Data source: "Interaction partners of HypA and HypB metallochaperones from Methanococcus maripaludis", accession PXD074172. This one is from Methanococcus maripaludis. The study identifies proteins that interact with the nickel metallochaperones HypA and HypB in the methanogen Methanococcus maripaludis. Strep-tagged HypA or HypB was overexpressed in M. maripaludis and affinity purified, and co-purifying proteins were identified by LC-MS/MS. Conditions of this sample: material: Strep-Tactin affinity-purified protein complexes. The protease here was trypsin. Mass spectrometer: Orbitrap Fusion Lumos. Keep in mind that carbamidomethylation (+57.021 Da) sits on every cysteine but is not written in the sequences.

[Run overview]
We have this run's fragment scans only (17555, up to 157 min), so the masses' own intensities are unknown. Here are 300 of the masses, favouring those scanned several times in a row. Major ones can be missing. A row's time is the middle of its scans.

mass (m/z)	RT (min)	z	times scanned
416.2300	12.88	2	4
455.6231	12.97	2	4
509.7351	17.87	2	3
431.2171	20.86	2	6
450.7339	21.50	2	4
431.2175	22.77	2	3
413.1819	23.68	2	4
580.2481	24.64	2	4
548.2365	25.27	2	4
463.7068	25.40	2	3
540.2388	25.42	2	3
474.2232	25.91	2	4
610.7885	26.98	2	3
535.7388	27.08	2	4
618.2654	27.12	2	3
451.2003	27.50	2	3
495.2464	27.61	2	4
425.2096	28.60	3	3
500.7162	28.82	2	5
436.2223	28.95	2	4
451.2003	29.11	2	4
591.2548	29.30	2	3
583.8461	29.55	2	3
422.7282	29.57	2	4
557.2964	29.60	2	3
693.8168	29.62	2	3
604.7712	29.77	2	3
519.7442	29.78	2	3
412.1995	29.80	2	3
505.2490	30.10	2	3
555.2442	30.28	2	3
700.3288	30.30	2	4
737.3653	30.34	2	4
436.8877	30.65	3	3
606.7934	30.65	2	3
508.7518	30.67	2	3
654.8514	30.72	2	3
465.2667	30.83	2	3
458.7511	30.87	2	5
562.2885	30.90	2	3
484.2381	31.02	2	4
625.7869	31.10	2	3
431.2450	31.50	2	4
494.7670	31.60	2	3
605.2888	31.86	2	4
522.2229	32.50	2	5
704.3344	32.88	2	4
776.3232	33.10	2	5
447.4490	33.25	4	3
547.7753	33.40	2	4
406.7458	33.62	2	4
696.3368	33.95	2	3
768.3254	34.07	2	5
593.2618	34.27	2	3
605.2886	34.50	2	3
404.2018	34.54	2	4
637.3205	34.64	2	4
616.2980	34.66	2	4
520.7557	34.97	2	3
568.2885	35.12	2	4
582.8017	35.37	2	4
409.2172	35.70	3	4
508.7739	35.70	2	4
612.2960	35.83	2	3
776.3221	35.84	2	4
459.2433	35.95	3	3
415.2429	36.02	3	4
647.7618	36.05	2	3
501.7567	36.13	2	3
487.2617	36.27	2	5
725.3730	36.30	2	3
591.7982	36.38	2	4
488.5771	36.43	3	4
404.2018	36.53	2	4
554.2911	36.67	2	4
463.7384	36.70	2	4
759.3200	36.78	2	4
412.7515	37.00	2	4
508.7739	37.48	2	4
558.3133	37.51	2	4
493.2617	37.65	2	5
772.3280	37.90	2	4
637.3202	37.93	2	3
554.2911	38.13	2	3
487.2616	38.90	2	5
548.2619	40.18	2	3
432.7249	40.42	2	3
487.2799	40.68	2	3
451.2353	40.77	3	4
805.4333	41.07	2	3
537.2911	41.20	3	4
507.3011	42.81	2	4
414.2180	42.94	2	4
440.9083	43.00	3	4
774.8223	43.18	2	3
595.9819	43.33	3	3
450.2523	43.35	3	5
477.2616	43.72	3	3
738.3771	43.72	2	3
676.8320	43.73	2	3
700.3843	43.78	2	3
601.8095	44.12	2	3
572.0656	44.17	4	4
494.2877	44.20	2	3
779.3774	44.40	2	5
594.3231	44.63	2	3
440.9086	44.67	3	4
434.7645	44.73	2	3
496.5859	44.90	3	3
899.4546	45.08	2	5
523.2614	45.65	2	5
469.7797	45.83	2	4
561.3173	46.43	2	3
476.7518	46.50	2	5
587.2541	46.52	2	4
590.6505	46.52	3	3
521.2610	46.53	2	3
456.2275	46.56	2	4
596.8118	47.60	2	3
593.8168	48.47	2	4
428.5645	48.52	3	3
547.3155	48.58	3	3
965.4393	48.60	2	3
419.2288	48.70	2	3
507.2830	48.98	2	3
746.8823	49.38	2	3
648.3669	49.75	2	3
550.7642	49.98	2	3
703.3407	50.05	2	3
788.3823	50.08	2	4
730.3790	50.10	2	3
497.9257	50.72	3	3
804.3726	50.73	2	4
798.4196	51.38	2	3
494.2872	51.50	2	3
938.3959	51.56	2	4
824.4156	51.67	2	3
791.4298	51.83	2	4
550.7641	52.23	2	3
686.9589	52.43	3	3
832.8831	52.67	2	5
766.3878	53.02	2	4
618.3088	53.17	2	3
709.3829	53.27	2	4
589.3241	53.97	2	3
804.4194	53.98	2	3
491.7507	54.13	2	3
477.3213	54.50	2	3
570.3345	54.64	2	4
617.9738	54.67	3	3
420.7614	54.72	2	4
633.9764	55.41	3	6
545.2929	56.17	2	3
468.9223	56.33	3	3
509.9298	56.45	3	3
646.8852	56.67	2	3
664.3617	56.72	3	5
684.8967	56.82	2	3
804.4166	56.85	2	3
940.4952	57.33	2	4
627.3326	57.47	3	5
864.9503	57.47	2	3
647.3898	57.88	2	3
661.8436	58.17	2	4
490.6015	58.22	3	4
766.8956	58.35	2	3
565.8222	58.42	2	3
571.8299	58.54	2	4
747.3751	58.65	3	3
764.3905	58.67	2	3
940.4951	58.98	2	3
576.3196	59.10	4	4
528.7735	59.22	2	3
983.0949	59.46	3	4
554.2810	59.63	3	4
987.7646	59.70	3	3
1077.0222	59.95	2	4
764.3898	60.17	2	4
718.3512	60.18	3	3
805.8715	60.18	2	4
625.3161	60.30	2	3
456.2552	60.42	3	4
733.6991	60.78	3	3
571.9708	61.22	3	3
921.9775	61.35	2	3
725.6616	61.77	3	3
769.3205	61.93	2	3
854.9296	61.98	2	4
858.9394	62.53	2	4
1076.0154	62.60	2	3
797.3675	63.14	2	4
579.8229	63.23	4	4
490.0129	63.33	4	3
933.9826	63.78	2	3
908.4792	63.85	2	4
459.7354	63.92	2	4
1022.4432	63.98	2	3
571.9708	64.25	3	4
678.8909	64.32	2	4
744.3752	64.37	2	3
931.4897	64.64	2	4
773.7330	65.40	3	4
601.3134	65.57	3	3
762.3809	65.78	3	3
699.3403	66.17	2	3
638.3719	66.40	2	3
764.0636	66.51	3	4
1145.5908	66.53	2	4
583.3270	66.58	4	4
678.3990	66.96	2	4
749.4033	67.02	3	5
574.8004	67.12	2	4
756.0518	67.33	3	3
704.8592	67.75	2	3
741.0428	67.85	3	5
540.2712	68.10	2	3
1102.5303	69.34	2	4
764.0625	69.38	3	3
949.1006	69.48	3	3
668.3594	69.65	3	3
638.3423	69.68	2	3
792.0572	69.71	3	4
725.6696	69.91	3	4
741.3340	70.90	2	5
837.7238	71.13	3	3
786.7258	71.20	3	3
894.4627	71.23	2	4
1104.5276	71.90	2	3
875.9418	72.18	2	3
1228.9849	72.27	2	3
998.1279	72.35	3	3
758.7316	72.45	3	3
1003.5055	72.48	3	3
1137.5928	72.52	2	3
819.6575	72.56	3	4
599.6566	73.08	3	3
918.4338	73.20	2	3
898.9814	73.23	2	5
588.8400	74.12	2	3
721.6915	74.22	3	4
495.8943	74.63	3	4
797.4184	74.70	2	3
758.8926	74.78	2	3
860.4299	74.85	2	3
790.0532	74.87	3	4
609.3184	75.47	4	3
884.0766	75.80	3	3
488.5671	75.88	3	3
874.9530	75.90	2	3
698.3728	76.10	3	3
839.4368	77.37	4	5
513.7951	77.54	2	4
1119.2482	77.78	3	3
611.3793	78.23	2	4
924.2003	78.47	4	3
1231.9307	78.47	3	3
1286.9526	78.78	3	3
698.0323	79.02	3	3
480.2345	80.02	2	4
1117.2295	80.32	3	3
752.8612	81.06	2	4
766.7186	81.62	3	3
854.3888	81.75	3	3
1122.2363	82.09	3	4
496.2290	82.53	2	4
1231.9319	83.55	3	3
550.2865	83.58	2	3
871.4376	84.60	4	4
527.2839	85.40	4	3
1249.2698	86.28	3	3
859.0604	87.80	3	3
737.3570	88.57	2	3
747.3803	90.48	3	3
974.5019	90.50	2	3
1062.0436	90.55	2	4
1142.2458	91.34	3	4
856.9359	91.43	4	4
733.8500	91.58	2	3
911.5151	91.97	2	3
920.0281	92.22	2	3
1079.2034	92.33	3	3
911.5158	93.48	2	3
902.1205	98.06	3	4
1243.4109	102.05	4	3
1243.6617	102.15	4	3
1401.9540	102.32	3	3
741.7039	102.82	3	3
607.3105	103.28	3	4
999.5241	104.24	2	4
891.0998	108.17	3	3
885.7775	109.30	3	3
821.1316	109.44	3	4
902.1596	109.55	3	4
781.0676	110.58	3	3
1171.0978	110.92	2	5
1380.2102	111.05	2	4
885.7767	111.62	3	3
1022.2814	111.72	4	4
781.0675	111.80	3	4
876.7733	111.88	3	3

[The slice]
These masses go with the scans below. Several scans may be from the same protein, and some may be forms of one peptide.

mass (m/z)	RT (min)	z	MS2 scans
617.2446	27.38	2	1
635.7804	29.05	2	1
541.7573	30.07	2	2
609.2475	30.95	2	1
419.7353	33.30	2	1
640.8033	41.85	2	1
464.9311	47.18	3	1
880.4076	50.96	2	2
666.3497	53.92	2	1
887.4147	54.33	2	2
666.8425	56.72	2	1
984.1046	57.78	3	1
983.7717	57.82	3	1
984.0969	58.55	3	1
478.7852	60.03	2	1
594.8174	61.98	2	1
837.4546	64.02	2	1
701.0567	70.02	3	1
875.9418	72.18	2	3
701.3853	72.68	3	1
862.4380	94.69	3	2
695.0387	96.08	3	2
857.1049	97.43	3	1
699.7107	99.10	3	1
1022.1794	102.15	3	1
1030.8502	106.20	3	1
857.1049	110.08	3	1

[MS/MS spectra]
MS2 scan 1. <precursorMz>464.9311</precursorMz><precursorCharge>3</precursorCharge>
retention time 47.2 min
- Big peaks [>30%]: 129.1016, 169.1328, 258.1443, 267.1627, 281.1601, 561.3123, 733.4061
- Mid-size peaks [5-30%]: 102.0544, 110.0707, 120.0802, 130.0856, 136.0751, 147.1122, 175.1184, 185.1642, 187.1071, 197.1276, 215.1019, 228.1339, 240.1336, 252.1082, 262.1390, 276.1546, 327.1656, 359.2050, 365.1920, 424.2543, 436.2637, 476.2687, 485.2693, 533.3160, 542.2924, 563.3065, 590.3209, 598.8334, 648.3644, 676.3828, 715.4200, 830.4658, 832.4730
Likeliest peptide: PVLNHVGLSSIEK
Estimated confidence: 99%
Other possibilities: none in contention
From: HEAT repeat protein (MMP1033, Q6LYF8)
Assignments: 147.1122 y1, 276.1546 y2, 476.2687 y4, 563.3065 y5, 676.3828 y6, 733.4061 y7, 832.4730 y8, 485.2693 y9^2+, 542.2924 y10^2+, 598.8334 y11^2+, 648.3644 y12^2+, 197.1276 b2, 424.2543 b4, 561.3123 b5, 281.1601 b5^2+, 359.2050 b7^2+, 129.1016 y1-18, 130.0856 y1-17, 258.1443 y2-18, 590.3209 y11-17^2+, 169.1328 a2, 533.3160 a5, 228.1339 internal-LN, 252.1082 internal-NH, 365.1920 internal-LNH, 102.0544 imm(E), 110.0707 imm(H)

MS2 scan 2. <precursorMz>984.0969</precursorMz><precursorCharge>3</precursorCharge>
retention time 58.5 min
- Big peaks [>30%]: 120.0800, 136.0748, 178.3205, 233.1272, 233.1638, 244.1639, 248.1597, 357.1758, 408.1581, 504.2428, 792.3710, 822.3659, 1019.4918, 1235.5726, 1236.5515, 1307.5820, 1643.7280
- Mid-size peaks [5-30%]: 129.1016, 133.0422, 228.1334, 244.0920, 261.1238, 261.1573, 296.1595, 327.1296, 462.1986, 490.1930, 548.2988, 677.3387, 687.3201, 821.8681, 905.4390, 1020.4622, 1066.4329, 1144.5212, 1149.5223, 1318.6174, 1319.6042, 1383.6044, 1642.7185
Likeliest peptide: FLNELSNPDNYPYM(+15.99)SEN(+0.98)IDENSVTK
Estimated confidence: 80%
Other possibilities: none in contention
From: HEAT repeat protein (MMP1033, Q6LYF8), if the peptide is right
Assignments: 248.1597 y2, 548.2988 y5, 677.3387 y6, 792.3710 y7, 1149.5223 y10, 1236.5515 y11, 1383.6044 y12, 261.1573 b2, 504.2428 b4, 1144.5212 b10, 1307.5820 b11, 129.1016 y1-18, 233.1638 a2, 228.1334 internal-LN, 233.1272 internal-YP-28, 244.0920 internal-NE, 261.1238 internal-YP, 327.1296 internal-NPD, 357.1758 internal-LNE, 408.1581 internal-PYM(+15.99), 490.1930 internal-PDNY, 120.0800 imm(F), 136.0748 imm(Y)

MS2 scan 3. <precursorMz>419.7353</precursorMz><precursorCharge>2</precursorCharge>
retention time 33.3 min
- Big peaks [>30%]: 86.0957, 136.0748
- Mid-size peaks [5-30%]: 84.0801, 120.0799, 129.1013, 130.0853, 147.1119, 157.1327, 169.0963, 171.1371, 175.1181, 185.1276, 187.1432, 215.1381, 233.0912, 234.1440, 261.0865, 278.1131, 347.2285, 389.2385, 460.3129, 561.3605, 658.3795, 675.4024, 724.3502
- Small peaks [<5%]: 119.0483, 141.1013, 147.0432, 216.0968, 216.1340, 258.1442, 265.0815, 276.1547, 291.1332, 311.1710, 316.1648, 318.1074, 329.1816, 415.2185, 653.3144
Likeliest peptide: YNTILSK
Estimated confidence: 99%
Other possibilities: none in contention
From: HEAT repeat protein (MMP1033, Q6LYF8)
Assignments: 147.1119 y1, 234.1440 y2, 347.2285 y3, 460.3129 y4, 561.3605 y5, 675.4024 y6, 278.1131 b2, 129.1013 y1-18, 130.0853 y1-17, 216.1340 y2-18, 658.3795 y6-17, 261.0865 b2-17, 187.1432 internal-TI-28, 215.1381 internal-TI, 216.0968 internal-NT, 311.1710 internal-NTI-18, 329.1816 internal-NTI, 84.0801 imm(K-17), 86.0957 imm(L/I), 136.0748 imm(Y)

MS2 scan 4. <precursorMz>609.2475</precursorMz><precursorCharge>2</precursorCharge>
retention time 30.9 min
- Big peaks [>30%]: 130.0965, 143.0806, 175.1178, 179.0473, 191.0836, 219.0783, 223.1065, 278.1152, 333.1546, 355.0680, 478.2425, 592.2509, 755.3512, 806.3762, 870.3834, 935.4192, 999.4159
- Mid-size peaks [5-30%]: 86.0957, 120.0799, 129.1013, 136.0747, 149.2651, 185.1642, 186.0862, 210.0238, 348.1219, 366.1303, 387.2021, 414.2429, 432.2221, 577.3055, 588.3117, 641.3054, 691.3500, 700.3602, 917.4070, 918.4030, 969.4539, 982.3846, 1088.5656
Likeliest peptide: SMEDNYGM(+15.99)VR
Estimated confidence: 99%
Other possibilities: none in contention
From: HEAT repeat protein (MMP1033, Q6LYF8)
Assignments: 175.1178 y1, 478.2425 y4, 641.3054 y5, 755.3512 y6, 870.3834 y7, 999.4159 y8, 219.0783 b2, 348.1219 b3, 414.2429 y4-64, 577.3055 y5-64, 691.3500 y6-64, 806.3762 y7-64, 935.4192 y8-64, 982.3846 y8-17, 191.0836 a2, 136.0747 imm(Y)

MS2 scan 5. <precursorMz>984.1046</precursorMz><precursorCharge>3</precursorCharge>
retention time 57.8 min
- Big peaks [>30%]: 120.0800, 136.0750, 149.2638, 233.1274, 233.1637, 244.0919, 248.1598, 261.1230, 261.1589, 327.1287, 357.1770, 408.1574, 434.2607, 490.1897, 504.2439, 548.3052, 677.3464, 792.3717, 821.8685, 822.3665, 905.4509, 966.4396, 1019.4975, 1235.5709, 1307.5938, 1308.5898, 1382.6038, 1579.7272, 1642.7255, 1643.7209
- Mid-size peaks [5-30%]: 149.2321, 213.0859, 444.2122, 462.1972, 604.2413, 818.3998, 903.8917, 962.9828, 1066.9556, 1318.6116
Likeliest peptide: FLNELSNPDNYPYM(+15.99)SENIDENSVTK selected as M+1
Estimated confidence: 98%
Other possibilities: none in contention
From: HEAT repeat protein (MMP1033, Q6LYF8)
Assignments: 248.1598 y2, 434.2607 y4, 548.3052 y5, 677.3464 y6, 792.3717 y7, 905.4509 y8, 1019.4975 y9, 1235.5709 y11, 1382.6038 y12, 1642.7255 y14, 821.8685 y14^2+, 261.1589 b2, 504.2439 b4, 818.3998 b7, 1307.5938 b11, 1318.6116 y12-64, 233.1637 a2, 213.0859 internal-PD, 233.1274 internal-YP-28, 244.0919 internal-NE, 261.1230 internal-YP, 327.1287 internal-NPD, 357.1770 internal-LNE, 408.1574 internal-PYM(+15.99), 490.1897 internal-PDNY, 120.0800 imm(F), 136.0750 imm(Y), 822.3665 y14^2+ iso1, 1308.5898 b11 iso1, 1643.7209 y14 iso1

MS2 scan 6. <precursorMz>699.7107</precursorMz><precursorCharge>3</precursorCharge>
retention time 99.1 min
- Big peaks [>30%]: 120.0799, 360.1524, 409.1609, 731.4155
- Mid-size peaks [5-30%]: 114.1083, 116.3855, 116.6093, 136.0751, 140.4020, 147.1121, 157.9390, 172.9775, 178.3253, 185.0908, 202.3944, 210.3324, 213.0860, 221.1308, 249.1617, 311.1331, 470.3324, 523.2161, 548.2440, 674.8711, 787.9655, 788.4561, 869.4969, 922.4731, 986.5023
Likeliest peptide: DPFYILEALDGHLE(+14.02)PILK
Estimated confidence: 15%
Other possibilities: DPFYILE(+14.02)ALDGHLEPILK (confidence 15%); DPFYILEALD(+14.02)GHLEPILK (confidence 5%)
From: HEAT repeat protein (MMP1033, Q6LYF8), if the peptide is right
Assignments (first sequence): 147.1121 y1, 470.3324 y4, 674.8711 y12^2+, 731.4155 y13^2+, 787.9655 y14^2+, 869.4969 y15^2+, 213.0860 b2, 360.1524 b3, 523.2161 b4, 185.0908 a2, 120.0799 imm(F), 136.0751 imm(Y)

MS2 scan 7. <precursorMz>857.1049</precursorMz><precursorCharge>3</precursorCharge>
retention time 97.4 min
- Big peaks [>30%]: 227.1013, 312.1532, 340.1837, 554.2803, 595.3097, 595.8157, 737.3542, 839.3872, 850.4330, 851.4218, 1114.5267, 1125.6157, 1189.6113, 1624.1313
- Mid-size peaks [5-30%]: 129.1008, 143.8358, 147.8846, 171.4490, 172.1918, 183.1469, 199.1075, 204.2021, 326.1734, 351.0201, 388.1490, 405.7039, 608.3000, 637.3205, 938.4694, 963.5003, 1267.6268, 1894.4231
Likeliest peptide: MAPVDPDLIDSILPELIESM(+15.99)INK
Estimated confidence: 90%
Other possibilities: none in contention
From: HEAT repeat protein (MMP1033, Q6LYF8)
Assignments: 608.3000 y5, 737.3542 y6, 850.4330 y7, 963.5003 y8, 1189.6113 y10, 595.3097 y10^2+, 839.3872 b8, 1267.6268 b12, 129.1008 y1-18, 1125.6157 y10-64, 851.4218 prec-17^3+, 312.1532 internal-PVD, 326.1734 internal-PDL, 340.1837 internal-LPE, 554.2803 internal-PDLID, 637.3205 internal-PVDPDL, 595.8157 y10^2+ iso1

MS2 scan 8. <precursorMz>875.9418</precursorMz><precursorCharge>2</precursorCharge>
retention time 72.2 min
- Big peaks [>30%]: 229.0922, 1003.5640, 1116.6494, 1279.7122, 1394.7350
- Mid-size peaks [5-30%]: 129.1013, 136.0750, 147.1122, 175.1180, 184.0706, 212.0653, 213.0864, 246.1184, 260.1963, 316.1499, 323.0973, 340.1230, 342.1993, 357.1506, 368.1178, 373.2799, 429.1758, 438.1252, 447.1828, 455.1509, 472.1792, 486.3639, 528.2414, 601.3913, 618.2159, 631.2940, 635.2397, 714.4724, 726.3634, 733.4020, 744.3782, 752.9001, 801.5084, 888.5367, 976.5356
Likeliest peptide: NNQDYIDSSIDLIIK
Estimated confidence: 99%
Other possibilities: none in contention
From: HEAT repeat protein (MMP1033, Q6LYF8)
Assignments: 147.1122 y1, 260.1963 y2, 373.2799 y3, 486.3639 y4, 601.3913 y5, 714.4724 y6, 801.5084 y7, 888.5367 y8, 1003.5640 y9, 1116.6494 y10, 1279.7122 y11, 1394.7350 y12, 229.0922 b2, 357.1506 b3, 472.1792 b4, 635.2397 b5, 129.1013 y1-18, 752.9001 y13-18^2+, 212.0653 b2-17, 340.1230 b3-17, 455.1509 b4-17, 618.2159 b5-17, 316.1499 internal-IDS, 342.1993 internal-IDL, 136.0750 imm(Y)

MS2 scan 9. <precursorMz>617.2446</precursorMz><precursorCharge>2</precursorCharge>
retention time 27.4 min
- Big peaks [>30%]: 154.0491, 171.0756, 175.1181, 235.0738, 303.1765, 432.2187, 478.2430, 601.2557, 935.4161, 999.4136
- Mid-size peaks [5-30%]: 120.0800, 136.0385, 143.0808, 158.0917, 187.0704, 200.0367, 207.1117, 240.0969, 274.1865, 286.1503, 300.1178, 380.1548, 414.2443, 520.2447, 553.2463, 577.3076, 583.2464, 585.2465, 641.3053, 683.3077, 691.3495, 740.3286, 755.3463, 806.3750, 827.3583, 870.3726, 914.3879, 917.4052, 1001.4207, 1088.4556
Against scan 4, the neutral mass is about 15.99 Da heavier. Recurring here: that scan's y1, y4, y5, y6, y7 and y8. Moved by the same mass: that scan's b2 to 235.0738.
Likeliest peptide: SM(+15.99)EDNYGM(+15.99)VR
Estimated confidence: 99%
Other possibilities: none in contention
From: HEAT repeat protein (MMP1033, Q6LYF8)
Assignments: 175.1181 y1, 274.1865 y2, 478.2430 y4, 641.3053 y5, 755.3463 y6, 870.3726 y7, 999.4136 y8, 235.0738 b2, 158.0917 y1-17, 414.2443 y4-64, 577.3076 y5-64, 691.3495 y6-64, 806.3750 y7-64, 935.4161 y8-64, 171.0756 b2-64, 300.1178 b3-64, 585.2465 prec-64^2+

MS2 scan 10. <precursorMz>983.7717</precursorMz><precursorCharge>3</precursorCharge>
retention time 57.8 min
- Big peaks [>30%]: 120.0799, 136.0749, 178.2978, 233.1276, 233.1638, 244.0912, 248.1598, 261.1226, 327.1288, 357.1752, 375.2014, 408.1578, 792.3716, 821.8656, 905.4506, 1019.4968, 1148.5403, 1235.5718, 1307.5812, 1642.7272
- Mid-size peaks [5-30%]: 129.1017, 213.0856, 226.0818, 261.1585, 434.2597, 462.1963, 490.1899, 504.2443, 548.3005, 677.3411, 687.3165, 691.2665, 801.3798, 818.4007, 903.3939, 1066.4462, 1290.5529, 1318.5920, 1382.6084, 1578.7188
Likeliest peptide: FLNELSNPDNYPYM(+15.99)SENIDENSVTK
Estimated confidence: 99%
Other possibilities: none in contention
From: HEAT repeat protein (MMP1033, Q6LYF8)
Assignments: 248.1598 y2, 434.2597 y4, 548.3005 y5, 677.3411 y6, 792.3716 y7, 905.4506 y8, 1019.4968 y9, 1148.5403 y10, 1235.5718 y11, 1382.6084 y12, 1642.7272 y14, 821.8656 y14^2+, 903.3939 y15^2+, 1066.4462 y18^2+, 261.1585 b2, 375.2014 b3, 504.2443 b4, 818.4007 b7, 1307.5812 b11, 129.1017 y1-18, 1578.7188 y14-64, 801.3798 b7-17, 1290.5529 b11-17, 233.1638 a2, 213.0856 internal-PD, 226.0818 internal-NE-18, 233.1276 internal-YP-28, 244.0912 internal-NE, 261.1226 internal-YP, 327.1288 internal-NPD, 357.1752 internal-LNE, 408.1578 internal-PYM(+15.99), 490.1899 internal-PDNY, 120.0799 imm(F), 136.0749 imm(Y)

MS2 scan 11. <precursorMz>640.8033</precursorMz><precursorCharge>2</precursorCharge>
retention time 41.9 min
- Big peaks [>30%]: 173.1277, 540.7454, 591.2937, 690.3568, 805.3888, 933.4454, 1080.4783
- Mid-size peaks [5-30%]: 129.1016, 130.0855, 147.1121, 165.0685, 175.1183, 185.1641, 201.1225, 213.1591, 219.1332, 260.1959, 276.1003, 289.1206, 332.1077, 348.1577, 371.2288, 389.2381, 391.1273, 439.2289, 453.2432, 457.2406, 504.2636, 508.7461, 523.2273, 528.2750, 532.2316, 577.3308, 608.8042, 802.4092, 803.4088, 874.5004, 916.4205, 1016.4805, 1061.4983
Likeliest peptide: SIM(+15.99)QDVSDEIK
Estimated confidence: 99%
Other possibilities: none in contention
From: HEAT repeat protein (MMP1033, Q6LYF8)
Assignments: 147.1121 y1, 260.1959 y2, 389.2381 y3, 504.2636 y4, 591.2937 y5, 690.3568 y6, 805.3888 y7, 933.4454 y8, 1080.4783 y9, 540.7454 y9^2+, 201.1225 b2, 348.1577 b3, 129.1016 y1-18, 130.0855 y1-17, 371.2288 y3-18, 916.4205 y8-17, 1016.4805 y9-64, 508.7461 y9-64^2+, 532.2316 y9-17^2+, 173.1277 a2, 608.8042 prec-64^2+, 276.1003 internal-M(+15.99)Q, 332.1077 internal-SDE, 391.1273 internal-M(+15.99)QD

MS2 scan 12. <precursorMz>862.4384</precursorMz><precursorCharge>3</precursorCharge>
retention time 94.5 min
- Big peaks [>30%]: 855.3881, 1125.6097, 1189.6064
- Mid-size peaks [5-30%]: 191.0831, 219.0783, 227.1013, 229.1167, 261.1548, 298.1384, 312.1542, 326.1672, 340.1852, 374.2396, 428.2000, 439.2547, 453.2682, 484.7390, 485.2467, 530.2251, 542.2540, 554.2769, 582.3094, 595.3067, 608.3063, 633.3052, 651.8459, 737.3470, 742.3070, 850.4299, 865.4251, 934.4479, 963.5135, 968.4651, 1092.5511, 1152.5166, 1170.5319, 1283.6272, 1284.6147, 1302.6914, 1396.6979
Compared with scan 7, this peptide measures about 16.00 Da heavier. The peaks in common include scan 7's y5, y6, y7, y8, y10 and y10^2+. Shifted by that mass: scan 7's b8 to 855.3881.
Likeliest peptide: M(+15.99)APVDPDLIDSILPELIESM(+15.99)INK
Estimated confidence: 99%
Other possibilities: none in contention
From: HEAT repeat protein (MMP1033, Q6LYF8)
Assignments: 261.1548 y2, 374.2396 y3, 608.3063 y5, 737.3470 y6, 850.4299 y7, 963.5135 y8, 1092.5511 y9, 1189.6064 y10, 595.3067 y10^2+, 1302.6914 y11, 651.8459 y11^2+, 219.0783 b2, 530.2251 b5, 742.3070 b7, 855.3881 b8, 968.4651 b9, 1170.5319 b11, 1396.6979 b13, 1125.6097 y10-64, 1152.5166 b11-18, 191.0831 a2, 227.1013 internal-PE, 229.1167 internal-DL, 312.1542 internal-PVD, 326.1672 internal-PDL, 340.1852 internal-LPE, 439.2547 internal-PDLI, 453.2682 internal-ILPE, 554.2769 internal-PDLID, 582.3094 internal-PELIE

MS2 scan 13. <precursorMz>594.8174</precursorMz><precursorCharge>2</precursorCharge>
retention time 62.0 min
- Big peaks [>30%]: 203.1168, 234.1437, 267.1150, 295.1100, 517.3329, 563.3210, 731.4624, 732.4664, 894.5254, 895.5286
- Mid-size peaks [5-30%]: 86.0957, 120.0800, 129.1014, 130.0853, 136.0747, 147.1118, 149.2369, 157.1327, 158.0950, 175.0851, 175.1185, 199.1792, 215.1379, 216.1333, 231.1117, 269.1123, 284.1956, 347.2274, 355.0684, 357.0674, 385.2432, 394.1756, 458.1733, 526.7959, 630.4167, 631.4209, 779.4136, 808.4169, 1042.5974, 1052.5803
Likeliest peptide: M(+15.99)FYTIGLLSK
Estimated confidence: 99%
Other possibilities: none in contention
From: HEAT repeat protein (MMP1033, Q6LYF8)
Assignments: 147.1118 y1, 234.1437 y2, 347.2274 y3, 517.3329 y5, 630.4167 y6, 731.4624 y7, 894.5254 y8, 295.1100 b2, 458.1733 b3, 129.1014 y1-18, 130.0853 y1-17, 216.1333 y2-18, 231.1117 b2-64, 394.1756 b3-64, 267.1150 a2, 215.1379 internal-TI, 284.1956 internal-IGL, 385.2432 internal-TIGL, 86.0957 imm(L/I), 120.0800 imm(F), 136.0747 imm(Y)

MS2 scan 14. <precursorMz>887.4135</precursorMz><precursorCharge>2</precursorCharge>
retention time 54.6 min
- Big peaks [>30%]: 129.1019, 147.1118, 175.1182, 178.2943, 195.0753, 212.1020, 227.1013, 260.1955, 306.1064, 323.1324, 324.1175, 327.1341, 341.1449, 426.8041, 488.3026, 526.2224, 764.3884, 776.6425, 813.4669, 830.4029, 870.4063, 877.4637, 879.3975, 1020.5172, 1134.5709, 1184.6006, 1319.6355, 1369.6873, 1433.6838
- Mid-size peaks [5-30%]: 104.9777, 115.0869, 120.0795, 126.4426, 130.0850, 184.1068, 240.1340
Likeliest peptide: NPENVNNEVM(+15.99)EDLLK
Estimated confidence: 99%
Other possibilities: none in contention
From: a variant or close relative of HEAT repeat protein (MMP1033, Q6LYF8)
Assignments: 147.1118 y1, 260.1955 y2, 488.3026 y4, 764.3884 y6, 1319.6355 y11, 1433.6838 y12, 830.4029 y14^2+, 212.1020 b2, 341.1449 b3, 129.1019 y1-18, 130.0850 y1-17, 1369.6873 y12-64, 195.0753 b2-17, 323.1324 b3-18, 324.1175 b3-17, 184.1068 a2, 227.1013 internal-PE

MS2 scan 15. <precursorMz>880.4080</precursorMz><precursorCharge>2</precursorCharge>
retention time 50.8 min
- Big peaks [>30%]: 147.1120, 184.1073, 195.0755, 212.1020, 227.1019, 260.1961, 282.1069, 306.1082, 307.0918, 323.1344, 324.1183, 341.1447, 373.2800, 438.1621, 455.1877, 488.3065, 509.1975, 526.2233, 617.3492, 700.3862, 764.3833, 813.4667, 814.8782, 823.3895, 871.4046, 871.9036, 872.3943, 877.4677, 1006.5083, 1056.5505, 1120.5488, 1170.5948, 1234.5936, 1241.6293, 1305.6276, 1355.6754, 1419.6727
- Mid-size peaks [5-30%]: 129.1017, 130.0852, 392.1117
Likeliest peptide: NPENANNELM(+15.99)EDLLK
Estimated confidence: 50%
Other possibilities: NPENANNEIM(+15.99)EDLLK (confidence 50%)
From: HEAT repeat protein (MMP1033, Q6LYF8)
Assignments (first sequence): 147.1120 y1, 260.1961 y2, 373.2800 y3, 488.3065 y4, 617.3492 y5, 764.3833 y6, 877.4677 y7, 1006.5083 y8, 1120.5488 y9, 1234.5936 y10, 1305.6276 y11, 1419.6727 y12, 823.3895 y14^2+, 212.1020 b2, 341.1447 b3, 455.1877 b4, 526.2233 b5, 129.1017 y1-18, 130.0852 y1-17, 700.3862 y6-64, 813.4667 y7-64, 1056.5505 y9-64, 1170.5948 y10-64, 1241.6293 y11-64, 1355.6754 y12-64, 814.8782 y14-17^2+, 195.0755 b2-17, 323.1344 b3-18, 324.1183 b3-17, 438.1621 b4-17, 509.1975 b5-17, 184.1073 a2, 871.4046 prec-18^2+, 871.9036 prec-17^2+, 227.1019 internal-PE, 392.1117 internal-M(+15.99)ED

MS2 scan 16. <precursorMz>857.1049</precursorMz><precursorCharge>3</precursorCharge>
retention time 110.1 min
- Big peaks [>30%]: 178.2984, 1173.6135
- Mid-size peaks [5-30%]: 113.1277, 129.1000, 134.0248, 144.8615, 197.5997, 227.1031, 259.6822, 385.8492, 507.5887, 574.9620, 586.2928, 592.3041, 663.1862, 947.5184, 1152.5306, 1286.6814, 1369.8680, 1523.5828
Against scan 12, this peptide measures about 16.00 Da lighter. Moved by the same mass: scan 12's y5 to 592.3041, y8 to 947.5184, y10 to 1173.6135, y11 to 1286.6814.
Likeliest peptide: M(+15.99)APVDPDLIDSILPELIESMINK
Estimated confidence: 60%
Other possibilities: none in contention
From: HEAT repeat protein (MMP1033, Q6LYF8), if the peptide is right
Assignments: 592.3041 y5, 947.5184 y8, 1173.6135 y10, 1286.6814 y11, 1152.5306 b11-18

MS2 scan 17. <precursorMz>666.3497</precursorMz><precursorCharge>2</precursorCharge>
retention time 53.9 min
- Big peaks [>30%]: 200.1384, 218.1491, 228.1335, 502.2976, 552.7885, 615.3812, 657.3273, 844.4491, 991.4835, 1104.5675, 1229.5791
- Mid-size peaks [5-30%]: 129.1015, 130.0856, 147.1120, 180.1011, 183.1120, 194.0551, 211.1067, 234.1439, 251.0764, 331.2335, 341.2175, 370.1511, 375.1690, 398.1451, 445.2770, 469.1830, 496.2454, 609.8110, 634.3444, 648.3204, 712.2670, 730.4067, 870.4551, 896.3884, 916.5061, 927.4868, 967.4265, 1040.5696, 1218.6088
Likeliest peptide: INLM(+15.99)NDLGNLAK
Estimated confidence: 99%
Other possibilities: none in contention
From: HEAT repeat protein (MMP1033, Q6LYF8)
Assignments: 147.1120 y1, 218.1491 y2, 331.2335 y3, 445.2770 y4, 502.2976 y5, 615.3812 y6, 730.4067 y7, 844.4491 y8, 991.4835 y9, 496.2454 y9^2+, 1104.5675 y10, 552.7885 y10^2+, 1218.6088 y11, 609.8110 y11^2+, 228.1335 b2, 341.2175 b3, 129.1015 y1-18, 130.0856 y1-17, 927.4868 y9-64, 1040.5696 y10-64, 211.1067 b2-17, 200.1384 a2, 375.1690 internal-NLM(+15.99)

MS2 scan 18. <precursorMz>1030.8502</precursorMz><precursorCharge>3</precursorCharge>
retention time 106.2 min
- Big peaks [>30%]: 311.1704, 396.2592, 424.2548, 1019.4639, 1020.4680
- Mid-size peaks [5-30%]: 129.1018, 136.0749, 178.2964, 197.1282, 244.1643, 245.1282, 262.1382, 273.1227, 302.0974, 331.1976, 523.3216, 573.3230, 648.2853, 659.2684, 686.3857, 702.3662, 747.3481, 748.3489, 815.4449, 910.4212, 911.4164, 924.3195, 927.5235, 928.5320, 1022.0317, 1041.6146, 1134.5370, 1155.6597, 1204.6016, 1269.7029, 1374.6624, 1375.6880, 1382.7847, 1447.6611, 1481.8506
Likeliest peptide: (+26.02)-LGNIVYESQDDADYVLNNLLIELESPK
Estimated confidence: 90%
Other possibilities: none in contention
From: HEAT repeat protein (MMP1033, Q6LYF8)
Assignments: 244.1643 y2, 331.1976 y3, 573.3230 y5, 702.3662 y6, 928.5320 y8, 1041.6146 y9, 1155.6597 y10, 1269.7029 y11, 1382.7847 y12, 1481.8506 y13, 197.1282 b2, 311.1704 b3, 424.2548 b4, 523.3216 b5, 686.3857 b6, 129.1018 y1-18, 396.2592 a4, 302.0974 internal-DDA, 136.0749 imm(Y)

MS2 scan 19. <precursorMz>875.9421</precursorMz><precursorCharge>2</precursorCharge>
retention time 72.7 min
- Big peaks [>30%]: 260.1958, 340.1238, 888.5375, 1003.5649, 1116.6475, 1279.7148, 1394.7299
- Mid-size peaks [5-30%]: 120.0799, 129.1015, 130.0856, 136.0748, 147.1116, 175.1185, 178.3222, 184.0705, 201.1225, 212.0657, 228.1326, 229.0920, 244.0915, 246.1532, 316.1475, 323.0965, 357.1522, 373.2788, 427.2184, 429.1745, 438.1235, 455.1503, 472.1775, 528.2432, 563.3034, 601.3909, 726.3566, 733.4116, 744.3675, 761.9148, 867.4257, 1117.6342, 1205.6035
The same precursor as scan 8 and at about the same time. Shared peaks include that scan's y2, y3, y5, y8, y9, y10, y11 and y12.
Likeliest peptide: NNQDYIDSSIDLIIK
Estimated confidence: 99%
Other possibilities: none in contention
From: HEAT repeat protein (MMP1033, Q6LYF8)
Assignments: 147.1116 y1, 260.1958 y2, 373.2788 y3, 601.3909 y5, 888.5375 y8, 1003.5649 y9, 1116.6475 y10, 1279.7148 y11, 1394.7299 y12, 229.0920 b2, 357.1522 b3, 472.1775 b4, 129.1015 y1-18, 130.0856 y1-17, 212.0657 b2-17, 340.1238 b3-17, 455.1503 b4-17, 867.4257 prec-17^2+, 201.1225 internal-SI, 244.0915 internal-QD, 316.1475 internal-IDS, 136.0748 imm(Y)

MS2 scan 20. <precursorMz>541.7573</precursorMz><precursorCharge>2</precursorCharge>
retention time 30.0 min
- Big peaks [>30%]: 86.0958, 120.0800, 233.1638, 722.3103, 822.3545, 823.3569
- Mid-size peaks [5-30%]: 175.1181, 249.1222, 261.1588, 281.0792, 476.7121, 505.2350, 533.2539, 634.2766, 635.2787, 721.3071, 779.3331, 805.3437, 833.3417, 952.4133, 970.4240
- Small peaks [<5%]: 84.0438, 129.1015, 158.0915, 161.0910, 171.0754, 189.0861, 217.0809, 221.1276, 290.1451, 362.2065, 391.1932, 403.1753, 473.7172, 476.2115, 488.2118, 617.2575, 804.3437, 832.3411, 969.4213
Likeliest peptide: LFTSENTDR
Estimated confidence: 99%
Other possibilities: none in contention
From: HEAT repeat protein (MMP1033, Q6LYF8)
Assignments: 175.1181 y1, 290.1451 y2, 391.1932 y3, 505.2350 y4, 634.2766 y5, 721.3071 y6, 822.3545 y7, 969.4213 y8, 261.1588 b2, 362.2065 b3, 158.0915 y1-17, 488.2118 y4-17, 804.3437 y7-18, 476.2115 y8-18^2+, 233.1638 a2, 161.0910 internal-TS-28, 171.0754 internal-TS-18, 189.0861 internal-TS, 217.0809 internal-SE, 221.1276 internal-FT-28, 249.1222 internal-FT, 84.0438 imm(E-18), 86.0958 imm(L/I), 120.0800 imm(F)

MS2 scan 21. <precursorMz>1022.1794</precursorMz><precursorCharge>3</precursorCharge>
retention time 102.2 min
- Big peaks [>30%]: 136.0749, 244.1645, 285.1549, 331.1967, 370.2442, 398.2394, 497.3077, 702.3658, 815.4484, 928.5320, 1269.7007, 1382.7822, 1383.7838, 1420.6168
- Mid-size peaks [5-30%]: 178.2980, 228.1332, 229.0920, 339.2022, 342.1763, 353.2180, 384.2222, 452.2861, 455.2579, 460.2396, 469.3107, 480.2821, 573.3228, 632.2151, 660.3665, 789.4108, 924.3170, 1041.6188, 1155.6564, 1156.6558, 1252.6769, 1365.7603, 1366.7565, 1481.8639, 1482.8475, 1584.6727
Compared with scan 18, this peptide measures about 26.01 Da lighter. Shared peaks include that scan's y5, y6, y8, y9, y10, y11, y12 and y13. Shifted by that mass: that scan's b3 to 285.1549, b4 to 398.2394, b5 to 497.3077, b6 to 660.3665.
Likeliest peptide: LGNIVYESQDDADYVLNNLLIELESPK
Estimated confidence: 99%
Other possibilities: none in contention
From: HEAT repeat protein (MMP1033, Q6LYF8)
Assignments: 244.1645 y2, 331.1967 y3, 460.2396 y4, 573.3228 y5, 702.3658 y6, 815.4484 y7, 928.5320 y8, 1041.6188 y9, 1155.6564 y10, 1269.7007 y11, 1382.7822 y12, 1481.8639 y13, 285.1549 b3, 398.2394 b4, 497.3077 b5, 660.3665 b6, 789.4108 b7, 1420.6168 b13, 1252.6769 y11-17, 1365.7603 y12-17, 480.2821 b5-17, 370.2442 a4, 469.3107 a5, 228.1332 internal-NI, 229.0920 internal-NN, 342.1763 internal-LNN, 384.2222 internal-GNIV, 455.2579 internal-LNNL, 136.0749 imm(Y), 1156.6558 y10 iso1, 1366.7565 y12-17 iso1, 1383.7838 y12 iso1

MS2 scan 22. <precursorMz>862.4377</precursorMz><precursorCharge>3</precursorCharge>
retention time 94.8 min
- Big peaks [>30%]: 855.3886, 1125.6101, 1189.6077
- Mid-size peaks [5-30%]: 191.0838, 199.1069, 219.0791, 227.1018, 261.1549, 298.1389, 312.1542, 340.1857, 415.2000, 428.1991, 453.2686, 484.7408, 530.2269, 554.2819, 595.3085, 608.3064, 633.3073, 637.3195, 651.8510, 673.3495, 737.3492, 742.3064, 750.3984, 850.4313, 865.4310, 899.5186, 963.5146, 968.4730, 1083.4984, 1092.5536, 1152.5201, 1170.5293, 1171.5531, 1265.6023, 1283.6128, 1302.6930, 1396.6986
The same precursor as scan 12 and at about the same time. The peaks in common include that scan's y6, y7, y8, y9, y10, y10^2+, y11 and y11^2+.
Likeliest peptide: M(+15.99)APVDPDLIDSILPELIESM(+15.99)INK
Estimated confidence: 99%
Other possibilities: none in contention
From: HEAT repeat protein (MMP1033, Q6LYF8)
Assignments: 261.1549 y2, 608.3064 y5, 737.3492 y6, 850.4313 y7, 963.5146 y8, 1092.5536 y9, 1189.6077 y10, 595.3085 y10^2+, 1302.6930 y11, 651.8510 y11^2+, 219.0791 b2, 415.2000 b4, 530.2269 b5, 742.3064 b7, 855.3886 b8, 968.4730 b9, 1083.4984 b10, 1170.5293 b11, 1283.6128 b12, 1396.6986 b13, 673.3495 y6-64, 899.5186 y8-64, 1125.6101 y10-64, 1152.5201 b11-18, 1265.6023 b12-18, 191.0838 a2, 199.1069 internal-PE-28, 227.1018 internal-PE, 312.1542 internal-PVD, 340.1857 internal-LPE, 453.2686 internal-ILPE, 554.2819 internal-PDLID, 637.3195 internal-PVDPDL

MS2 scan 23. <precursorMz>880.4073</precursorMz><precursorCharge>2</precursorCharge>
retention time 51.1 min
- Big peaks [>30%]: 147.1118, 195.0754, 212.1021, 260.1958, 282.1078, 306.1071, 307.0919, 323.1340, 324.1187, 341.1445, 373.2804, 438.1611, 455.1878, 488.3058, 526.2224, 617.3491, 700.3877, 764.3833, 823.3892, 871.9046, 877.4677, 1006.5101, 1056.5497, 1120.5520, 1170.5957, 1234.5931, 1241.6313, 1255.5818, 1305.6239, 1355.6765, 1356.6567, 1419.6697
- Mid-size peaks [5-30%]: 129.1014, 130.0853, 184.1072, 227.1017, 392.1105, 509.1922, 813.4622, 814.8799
Likeliest peptide: NPENANNELM(+15.99)EDLLK
Estimated confidence: 50%
Other possibilities: NPENANNEIM(+15.99)EDLLK (confidence 50%)
From: HEAT repeat protein (MMP1033, Q6LYF8)
Assignments (first sequence): 147.1118 y1, 260.1958 y2, 373.2804 y3, 488.3058 y4, 617.3491 y5, 764.3833 y6, 877.4677 y7, 1006.5101 y8, 1120.5520 y9, 1234.5931 y10, 1305.6239 y11, 1419.6697 y12, 823.3892 y14^2+, 212.1021 b2, 341.1445 b3, 455.1878 b4, 526.2224 b5, 129.1014 y1-18, 130.0853 y1-17, 700.3877 y6-64, 1056.5497 y9-64, 1170.5957 y10-64, 1241.6313 y11-64, 1355.6765 y12-64, 814.8799 y14-17^2+, 195.0754 b2-17, 323.1340 b3-18, 324.1187 b3-17, 438.1611 b4-17, 509.1922 b5-17, 184.1072 a2, 227.1017 internal-PE, 392.1105 internal-M(+15.99)ED

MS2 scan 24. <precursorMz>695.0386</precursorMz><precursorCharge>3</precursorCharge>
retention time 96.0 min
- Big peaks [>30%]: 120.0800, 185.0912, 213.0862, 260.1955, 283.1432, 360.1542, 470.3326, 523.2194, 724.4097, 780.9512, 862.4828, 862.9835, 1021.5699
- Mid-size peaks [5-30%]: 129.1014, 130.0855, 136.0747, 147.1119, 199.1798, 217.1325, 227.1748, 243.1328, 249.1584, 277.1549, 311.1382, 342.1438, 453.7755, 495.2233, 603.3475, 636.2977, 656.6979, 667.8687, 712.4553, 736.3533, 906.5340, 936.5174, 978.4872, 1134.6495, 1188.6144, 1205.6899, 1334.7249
Likeliest peptide: DPFYILEALDGHLEPILK
Estimated confidence: 99%
Other possibilities: none in contention
From: HEAT repeat protein (MMP1033, Q6LYF8)
Assignments: 147.1119 y1, 260.1955 y2, 470.3326 y4, 712.4553 y6, 906.5340 y8, 453.7755 y8^2+, 1021.5699 y9, 1134.6495 y10, 1205.6899 y11, 603.3475 y11^2+, 1334.7249 y12, 667.8687 y12^2+, 724.4097 y13^2+, 780.9512 y14^2+, 862.4828 y15^2+, 656.6979 y17^3+, 213.0862 b2, 360.1542 b3, 523.2194 b4, 636.2977 b5, 129.1014 y1-18, 130.0855 y1-17, 342.1438 b3-18, 185.0912 a2, 495.2233 a4, 199.1798 internal-IL-28, 227.1748 internal-IL, 243.1328 internal-LE, 249.1584 internal-YI-28, 277.1549 internal-YI, 283.1432 internal-FY-28, 311.1382 internal-FY, 120.0800 imm(F), 136.0747 imm(Y), 862.9835 y15^2+ iso1

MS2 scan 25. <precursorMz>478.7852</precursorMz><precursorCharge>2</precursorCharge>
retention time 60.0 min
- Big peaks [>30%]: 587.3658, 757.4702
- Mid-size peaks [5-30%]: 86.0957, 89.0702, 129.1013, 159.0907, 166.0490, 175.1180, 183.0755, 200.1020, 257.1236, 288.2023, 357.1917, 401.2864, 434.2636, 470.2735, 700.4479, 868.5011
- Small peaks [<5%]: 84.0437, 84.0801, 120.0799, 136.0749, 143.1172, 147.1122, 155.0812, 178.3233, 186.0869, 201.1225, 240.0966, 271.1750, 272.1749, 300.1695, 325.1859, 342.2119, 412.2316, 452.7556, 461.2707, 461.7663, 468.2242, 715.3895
Likeliest peptide: AQGLWIIR
Estimated confidence: 99%
Other possibilities: none in contention
From: HEAT repeat protein (MMP1033, Q6LYF8)
Assignments: 175.1180 y1, 288.2023 y2, 401.2864 y3, 587.3658 y4, 700.4479 y5, 757.4702 y6, 200.1020 b2, 257.1236 b3, 271.1750 y2-17, 342.2119 y5-17^2+, 868.5011 y7-17, 183.0755 b2-17, 240.0966 b3-17, 470.2735 prec-17^2+, 186.0869 internal-QG, 272.1749 internal-LW-28, 300.1695 internal-LW, 357.1917 internal-GLW, 84.0437 imm(Q-17), 86.0957 imm(L/I), 159.0907 imm(W)

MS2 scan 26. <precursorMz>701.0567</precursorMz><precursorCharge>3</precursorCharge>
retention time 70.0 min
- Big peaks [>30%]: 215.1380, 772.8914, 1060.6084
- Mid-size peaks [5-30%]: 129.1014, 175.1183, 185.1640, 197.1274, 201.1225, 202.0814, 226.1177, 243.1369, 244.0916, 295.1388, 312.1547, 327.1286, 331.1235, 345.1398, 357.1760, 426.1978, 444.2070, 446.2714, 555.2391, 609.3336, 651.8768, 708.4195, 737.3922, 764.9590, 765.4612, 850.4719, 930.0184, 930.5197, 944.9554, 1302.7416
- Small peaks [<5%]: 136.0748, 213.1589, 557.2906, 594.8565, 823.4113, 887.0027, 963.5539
Likeliest peptide: EISNELLNKPLIQYAISR
Estimated confidence: 99%
Other possibilities: none in contention
From: HEAT repeat protein (MMP1033, Q6LYF8)
Assignments: 175.1183 y1, 446.2714 y4, 609.3336 y5, 737.3922 y6, 850.4719 y7, 963.5539 y8, 1060.6084 y9, 594.8565 y10^2+, 1302.7416 y11, 651.8768 y11^2+, 708.4195 y12^2+, 764.9590 y13^2+, 930.0184 y16^2+, 444.2070 b4, 312.1547 b3-18, 426.1978 b4-18, 555.2391 b5-18, 215.1380 a2, 201.1225 internal-IS, 202.0814 internal-SN, 244.0916 internal-NE, 331.1235 internal-SNE, 357.1760 internal-NEL, 136.0748 imm(Y), 765.4612 y13^2+ iso1, 930.5197 y16^2+ iso1

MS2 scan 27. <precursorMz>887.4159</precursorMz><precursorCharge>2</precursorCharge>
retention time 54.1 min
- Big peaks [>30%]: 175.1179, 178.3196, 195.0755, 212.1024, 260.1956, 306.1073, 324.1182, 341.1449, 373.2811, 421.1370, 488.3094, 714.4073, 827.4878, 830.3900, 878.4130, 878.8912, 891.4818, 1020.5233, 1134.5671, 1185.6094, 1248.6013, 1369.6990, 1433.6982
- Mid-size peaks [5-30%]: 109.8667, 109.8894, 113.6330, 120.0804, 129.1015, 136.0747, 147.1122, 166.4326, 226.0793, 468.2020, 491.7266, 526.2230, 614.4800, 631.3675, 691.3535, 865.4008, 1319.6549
The same precursor as scan 14. Shared peaks include scan 14's b2, b3, y1, y2, y4, y11, y12 and y14^2+.
Likeliest peptide: NPENVNNEVM(+15.99)EDLLK
Estimated confidence: 99%
Other possibilities: none in contention
From: a variant or close relative of HEAT repeat protein (MMP1033, Q6LYF8)
Assignments: 147.1122 y1, 260.1956 y2, 373.2811 y3, 488.3094 y4, 1319.6549 y11, 1433.6982 y12, 830.3900 y14^2+, 212.1024 b2, 341.1449 b3, 129.1015 y1-18, 1369.6990 y12-64, 195.0755 b2-17, 324.1182 b3-17, 878.4130 prec-18^2+, 878.8912 prec-17^2+

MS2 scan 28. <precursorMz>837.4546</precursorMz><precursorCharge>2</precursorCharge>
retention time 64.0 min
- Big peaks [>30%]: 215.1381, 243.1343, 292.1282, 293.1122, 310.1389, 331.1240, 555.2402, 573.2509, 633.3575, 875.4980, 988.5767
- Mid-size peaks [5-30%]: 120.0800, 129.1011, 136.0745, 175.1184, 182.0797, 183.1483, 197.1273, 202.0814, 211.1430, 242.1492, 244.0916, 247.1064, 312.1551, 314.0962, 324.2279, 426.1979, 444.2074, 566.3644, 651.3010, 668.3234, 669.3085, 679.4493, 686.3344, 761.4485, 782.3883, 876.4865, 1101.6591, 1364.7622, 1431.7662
Relative to scan 26, the neutral mass is about 427.25 Da lighter. Shared peaks include that scan's b4. Shifted by that mass: that scan's y5 to 182.0797 (y1 here), y6 to 310.1389 (y2 here), y9 to 633.3575 (y5 here), y11 to 875.4980 (y7 here).
Likeliest peptide: EISNELLNKPLIQY
Estimated confidence: 99%
Other possibilities: none in contention
From: HEAT repeat protein (MMP1033, Q6LYF8)
Assignments: 182.0797 y1, 310.1389 y2, 633.3575 y5, 761.4485 y6, 875.4980 y7, 988.5767 y8, 1101.6591 y9, 1431.7662 y12, 243.1343 b2, 444.2074 b4, 573.2509 b5, 686.3344 b6, 1364.7622 b12, 292.1282 y2-18, 293.1122 y2-17, 312.1551 b3-18, 426.1979 b4-18, 555.2402 b5-18, 668.3234 b6-18, 669.3085 b6-17, 782.3883 b7-17, 215.1381 a2, 183.1483 internal-PL-28, 202.0814 internal-SN, 211.1430 internal-PL, 242.1492 internal-IQ, 244.0916 internal-NE, 324.2279 internal-PLI, 331.1240 internal-SNE, 136.0745 imm(Y)

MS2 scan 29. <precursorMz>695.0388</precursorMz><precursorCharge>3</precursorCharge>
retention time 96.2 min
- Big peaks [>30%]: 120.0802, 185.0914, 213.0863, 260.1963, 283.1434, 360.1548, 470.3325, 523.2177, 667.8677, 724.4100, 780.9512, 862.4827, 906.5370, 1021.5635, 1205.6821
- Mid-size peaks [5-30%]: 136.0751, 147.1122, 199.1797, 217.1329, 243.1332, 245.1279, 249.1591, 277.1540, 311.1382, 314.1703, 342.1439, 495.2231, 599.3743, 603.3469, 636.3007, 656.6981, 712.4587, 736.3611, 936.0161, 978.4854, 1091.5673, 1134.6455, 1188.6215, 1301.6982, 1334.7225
The same precursor as scan 24 and at about the same time. Shared peaks include scan 24's y11, y11^2+, y12, y12^2+, y13^2+, y14^2+, y15^2+ and y17^3+.
Likeliest peptide: DPFYILEALDGHLEPILK
Estimated confidence: 99%
Other possibilities: none in contention
From: HEAT repeat protein (MMP1033, Q6LYF8)
Assignments: 147.1122 y1, 260.1963 y2, 470.3325 y4, 599.3743 y5, 712.4587 y6, 906.5370 y8, 1021.5635 y9, 1134.6455 y10, 1205.6821 y11, 603.3469 y11^2+, 1334.7225 y12, 667.8677 y12^2+, 724.4100 y13^2+, 780.9512 y14^2+, 862.4827 y15^2+, 936.0161 y16^2+, 656.6981 y17^3+, 213.0863 b2, 360.1548 b3, 523.2177 b4, 636.3007 b5, 342.1439 b3-18, 185.0914 a2, 495.2231 a4, 217.1329 internal-PF-28, 243.1332 internal-LE, 245.1279 internal-PF, 249.1591 internal-YI-28, 277.1540 internal-YI, 283.1434 internal-FY-28, 311.1382 internal-FY, 314.1703 internal-LEA, 120.0802 imm(F), 136.0751 imm(Y)

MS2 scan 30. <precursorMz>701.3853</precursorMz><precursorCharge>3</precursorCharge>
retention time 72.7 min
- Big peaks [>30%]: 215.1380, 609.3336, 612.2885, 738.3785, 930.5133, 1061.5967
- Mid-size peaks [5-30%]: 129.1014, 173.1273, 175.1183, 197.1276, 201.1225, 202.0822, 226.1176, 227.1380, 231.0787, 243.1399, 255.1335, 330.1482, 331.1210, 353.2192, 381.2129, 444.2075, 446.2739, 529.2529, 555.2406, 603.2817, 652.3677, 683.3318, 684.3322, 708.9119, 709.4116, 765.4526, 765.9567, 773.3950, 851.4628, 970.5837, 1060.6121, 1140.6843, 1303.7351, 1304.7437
Against scan 26, the neutral mass is about 0.99 Da heavier. The peaks in common include scan 26's b4, y1, y4 and y5. Shifted by that mass, divided by the ion's charge: that scan's y6 to 738.3785, y7 to 851.4628, y9 to 1061.5967, y11 to 1303.7351, y11^2+ to 652.3677.
Likeliest peptide: EISNELLNKPLIQ(+0.98)YAISR
Estimated confidence: 99%
Other possibilities: none in contention
From: HEAT repeat protein (MMP1033, Q6LYF8)
Assignments: 175.1183 y1, 446.2739 y4, 609.3336 y5, 738.3785 y6, 851.4628 y7, 1061.5967 y9, 1303.7351 y11, 652.3677 y11^2+, 708.9119 y12^2+, 765.4526 y13^2+, 930.5133 y16^2+, 444.2075 b4, 555.2406 b5-18, 215.1380 a2, 173.1273 internal-IS-28, 201.1225 internal-IS, 202.0822 internal-SN, 331.1210 internal-SNE, 709.4116 y12^2+ iso1, 765.9567 y13^2+ iso1, 1304.7437 y11 iso1

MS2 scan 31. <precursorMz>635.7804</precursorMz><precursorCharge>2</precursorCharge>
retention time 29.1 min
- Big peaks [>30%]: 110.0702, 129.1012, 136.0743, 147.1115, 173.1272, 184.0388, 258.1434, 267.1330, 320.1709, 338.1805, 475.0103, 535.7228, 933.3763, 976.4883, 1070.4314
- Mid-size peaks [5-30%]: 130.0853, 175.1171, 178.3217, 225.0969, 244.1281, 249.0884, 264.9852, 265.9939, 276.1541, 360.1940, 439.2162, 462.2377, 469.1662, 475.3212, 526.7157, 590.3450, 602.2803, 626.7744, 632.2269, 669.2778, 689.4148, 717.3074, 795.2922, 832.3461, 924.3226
Likeliest peptide: SIHSEDYYEK
Estimated confidence: 99%
Other possibilities: none in contention
From: HEAT repeat protein (MMP1033, Q6LYF8)
Assignments: 147.1115 y1, 276.1541 y2, 439.2162 y3, 602.2803 y4, 717.3074 y5, 933.3763 y7, 1070.4314 y8, 535.7228 y8^2+, 338.1805 b3, 669.2778 b6, 832.3461 b7, 129.1012 y1-18, 130.0853 y1-17, 258.1434 y2-18, 526.7157 y8-18^2+, 320.1709 b3-18, 173.1272 a2, 626.7744 prec-18^2+, 225.0969 internal-HS, 469.1662 internal-HSED, 110.0702 imm(H), 136.0743 imm(Y)

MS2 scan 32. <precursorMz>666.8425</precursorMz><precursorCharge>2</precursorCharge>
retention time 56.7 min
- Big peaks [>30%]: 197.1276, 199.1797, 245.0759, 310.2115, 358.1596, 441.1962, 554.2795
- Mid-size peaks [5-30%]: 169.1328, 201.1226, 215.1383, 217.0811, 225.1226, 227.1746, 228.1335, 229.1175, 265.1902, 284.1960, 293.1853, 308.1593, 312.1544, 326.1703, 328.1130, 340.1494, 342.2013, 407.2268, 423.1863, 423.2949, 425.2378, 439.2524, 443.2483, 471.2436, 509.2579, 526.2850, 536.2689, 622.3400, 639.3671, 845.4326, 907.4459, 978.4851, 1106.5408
Likeliest peptide: no peptide assigned

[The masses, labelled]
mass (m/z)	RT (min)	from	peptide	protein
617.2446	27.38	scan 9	SM(+15.99)EDNYGM(+15.99)VR	HEAT repeat protein (Q6LYF8)
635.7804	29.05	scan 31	SIHSEDYYEK	HEAT repeat protein (Q6LYF8)
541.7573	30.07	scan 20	LFTSENTDR	HEAT repeat protein (Q6LYF8)
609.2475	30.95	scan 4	SMEDNYGM(+15.99)VR	HEAT repeat protein (Q6LYF8)
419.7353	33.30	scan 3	YNTILSK	HEAT repeat protein (Q6LYF8)
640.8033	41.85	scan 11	SIM(+15.99)QDVSDEIK	HEAT repeat protein (Q6LYF8)
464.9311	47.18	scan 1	PVLNHVGLSSIEK	HEAT repeat protein (Q6LYF8)
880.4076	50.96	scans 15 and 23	NPENANNELM(+15.99)EDLLK (I or L uncertain)	HEAT repeat protein (Q6LYF8)
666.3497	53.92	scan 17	INLM(+15.99)NDLGNLAK	HEAT repeat protein (Q6LYF8)
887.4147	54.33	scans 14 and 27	NPENVNNEVM(+15.99)EDLLK	a variant or close relative of HEAT repeat protein (Q6LYF8)
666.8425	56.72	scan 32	unassigned	-
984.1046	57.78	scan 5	FLNELSNPDNYPYM(+15.99)SENIDENSVTK selected as M+1	HEAT repeat protein (Q6LYF8)
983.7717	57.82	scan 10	FLNELSNPDNYPYM(+15.99)SENIDENSVTK	HEAT repeat protein (Q6LYF8)
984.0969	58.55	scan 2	FLNELSNPDNYPYM(+15.99)SEN(+0.98)IDENSVTK (uncertain)	HEAT repeat protein (Q6LYF8), if the peptide is right
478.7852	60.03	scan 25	AQGLWIIR	HEAT repeat protein (Q6LYF8)
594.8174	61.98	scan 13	M(+15.99)FYTIGLLSK	HEAT repeat protein (Q6LYF8)
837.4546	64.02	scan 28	EISNELLNKPLIQY	HEAT repeat protein (Q6LYF8)
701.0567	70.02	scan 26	EISNELLNKPLIQYAISR	HEAT repeat protein (Q6LYF8)
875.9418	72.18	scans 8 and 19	NNQDYIDSSIDLIIK	HEAT repeat protein (Q6LYF8)
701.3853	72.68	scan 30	EISNELLNKPLIQ(+0.98)YAISR	HEAT repeat protein (Q6LYF8)
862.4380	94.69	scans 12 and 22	M(+15.99)APVDPDLIDSILPELIESM(+15.99)INK	HEAT repeat protein (Q6LYF8)
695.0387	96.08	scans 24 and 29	DPFYILEALDGHLEPILK	HEAT repeat protein (Q6LYF8)
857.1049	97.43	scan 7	MAPVDPDLIDSILPELIESM(+15.99)INK	HEAT repeat protein (Q6LYF8)
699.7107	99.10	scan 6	DPFYILEALDGHLE(+14.02)PILK (only a guess)	HEAT repeat protein (Q6LYF8), if the peptide is right
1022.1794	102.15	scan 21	LGNIVYESQDDADYVLNNLLIELESPK	HEAT repeat protein (Q6LYF8)
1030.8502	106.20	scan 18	(+26.02)-LGNIVYESQDDADYVLNNLLIELESPK	HEAT repeat protein (Q6LYF8)
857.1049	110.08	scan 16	M(+15.99)APVDPDLIDSILPELIESMINK (uncertain)	HEAT repeat protein (Q6LYF8), if the peptide is right

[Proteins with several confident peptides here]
- Scans 1, 3, 4, 5, 7, 8, 9, 10, 11, 12, 13, 14, 15, 17, 18, 19, 20, 21, 22, 23, 24, 25, 26, 27, 28, 29, 30 and 31: 18 peptides of HEAT repeat protein (MMP1033, Q6LYF8) or of its close relatives. Scans 2, 6 and 16 may belong here too.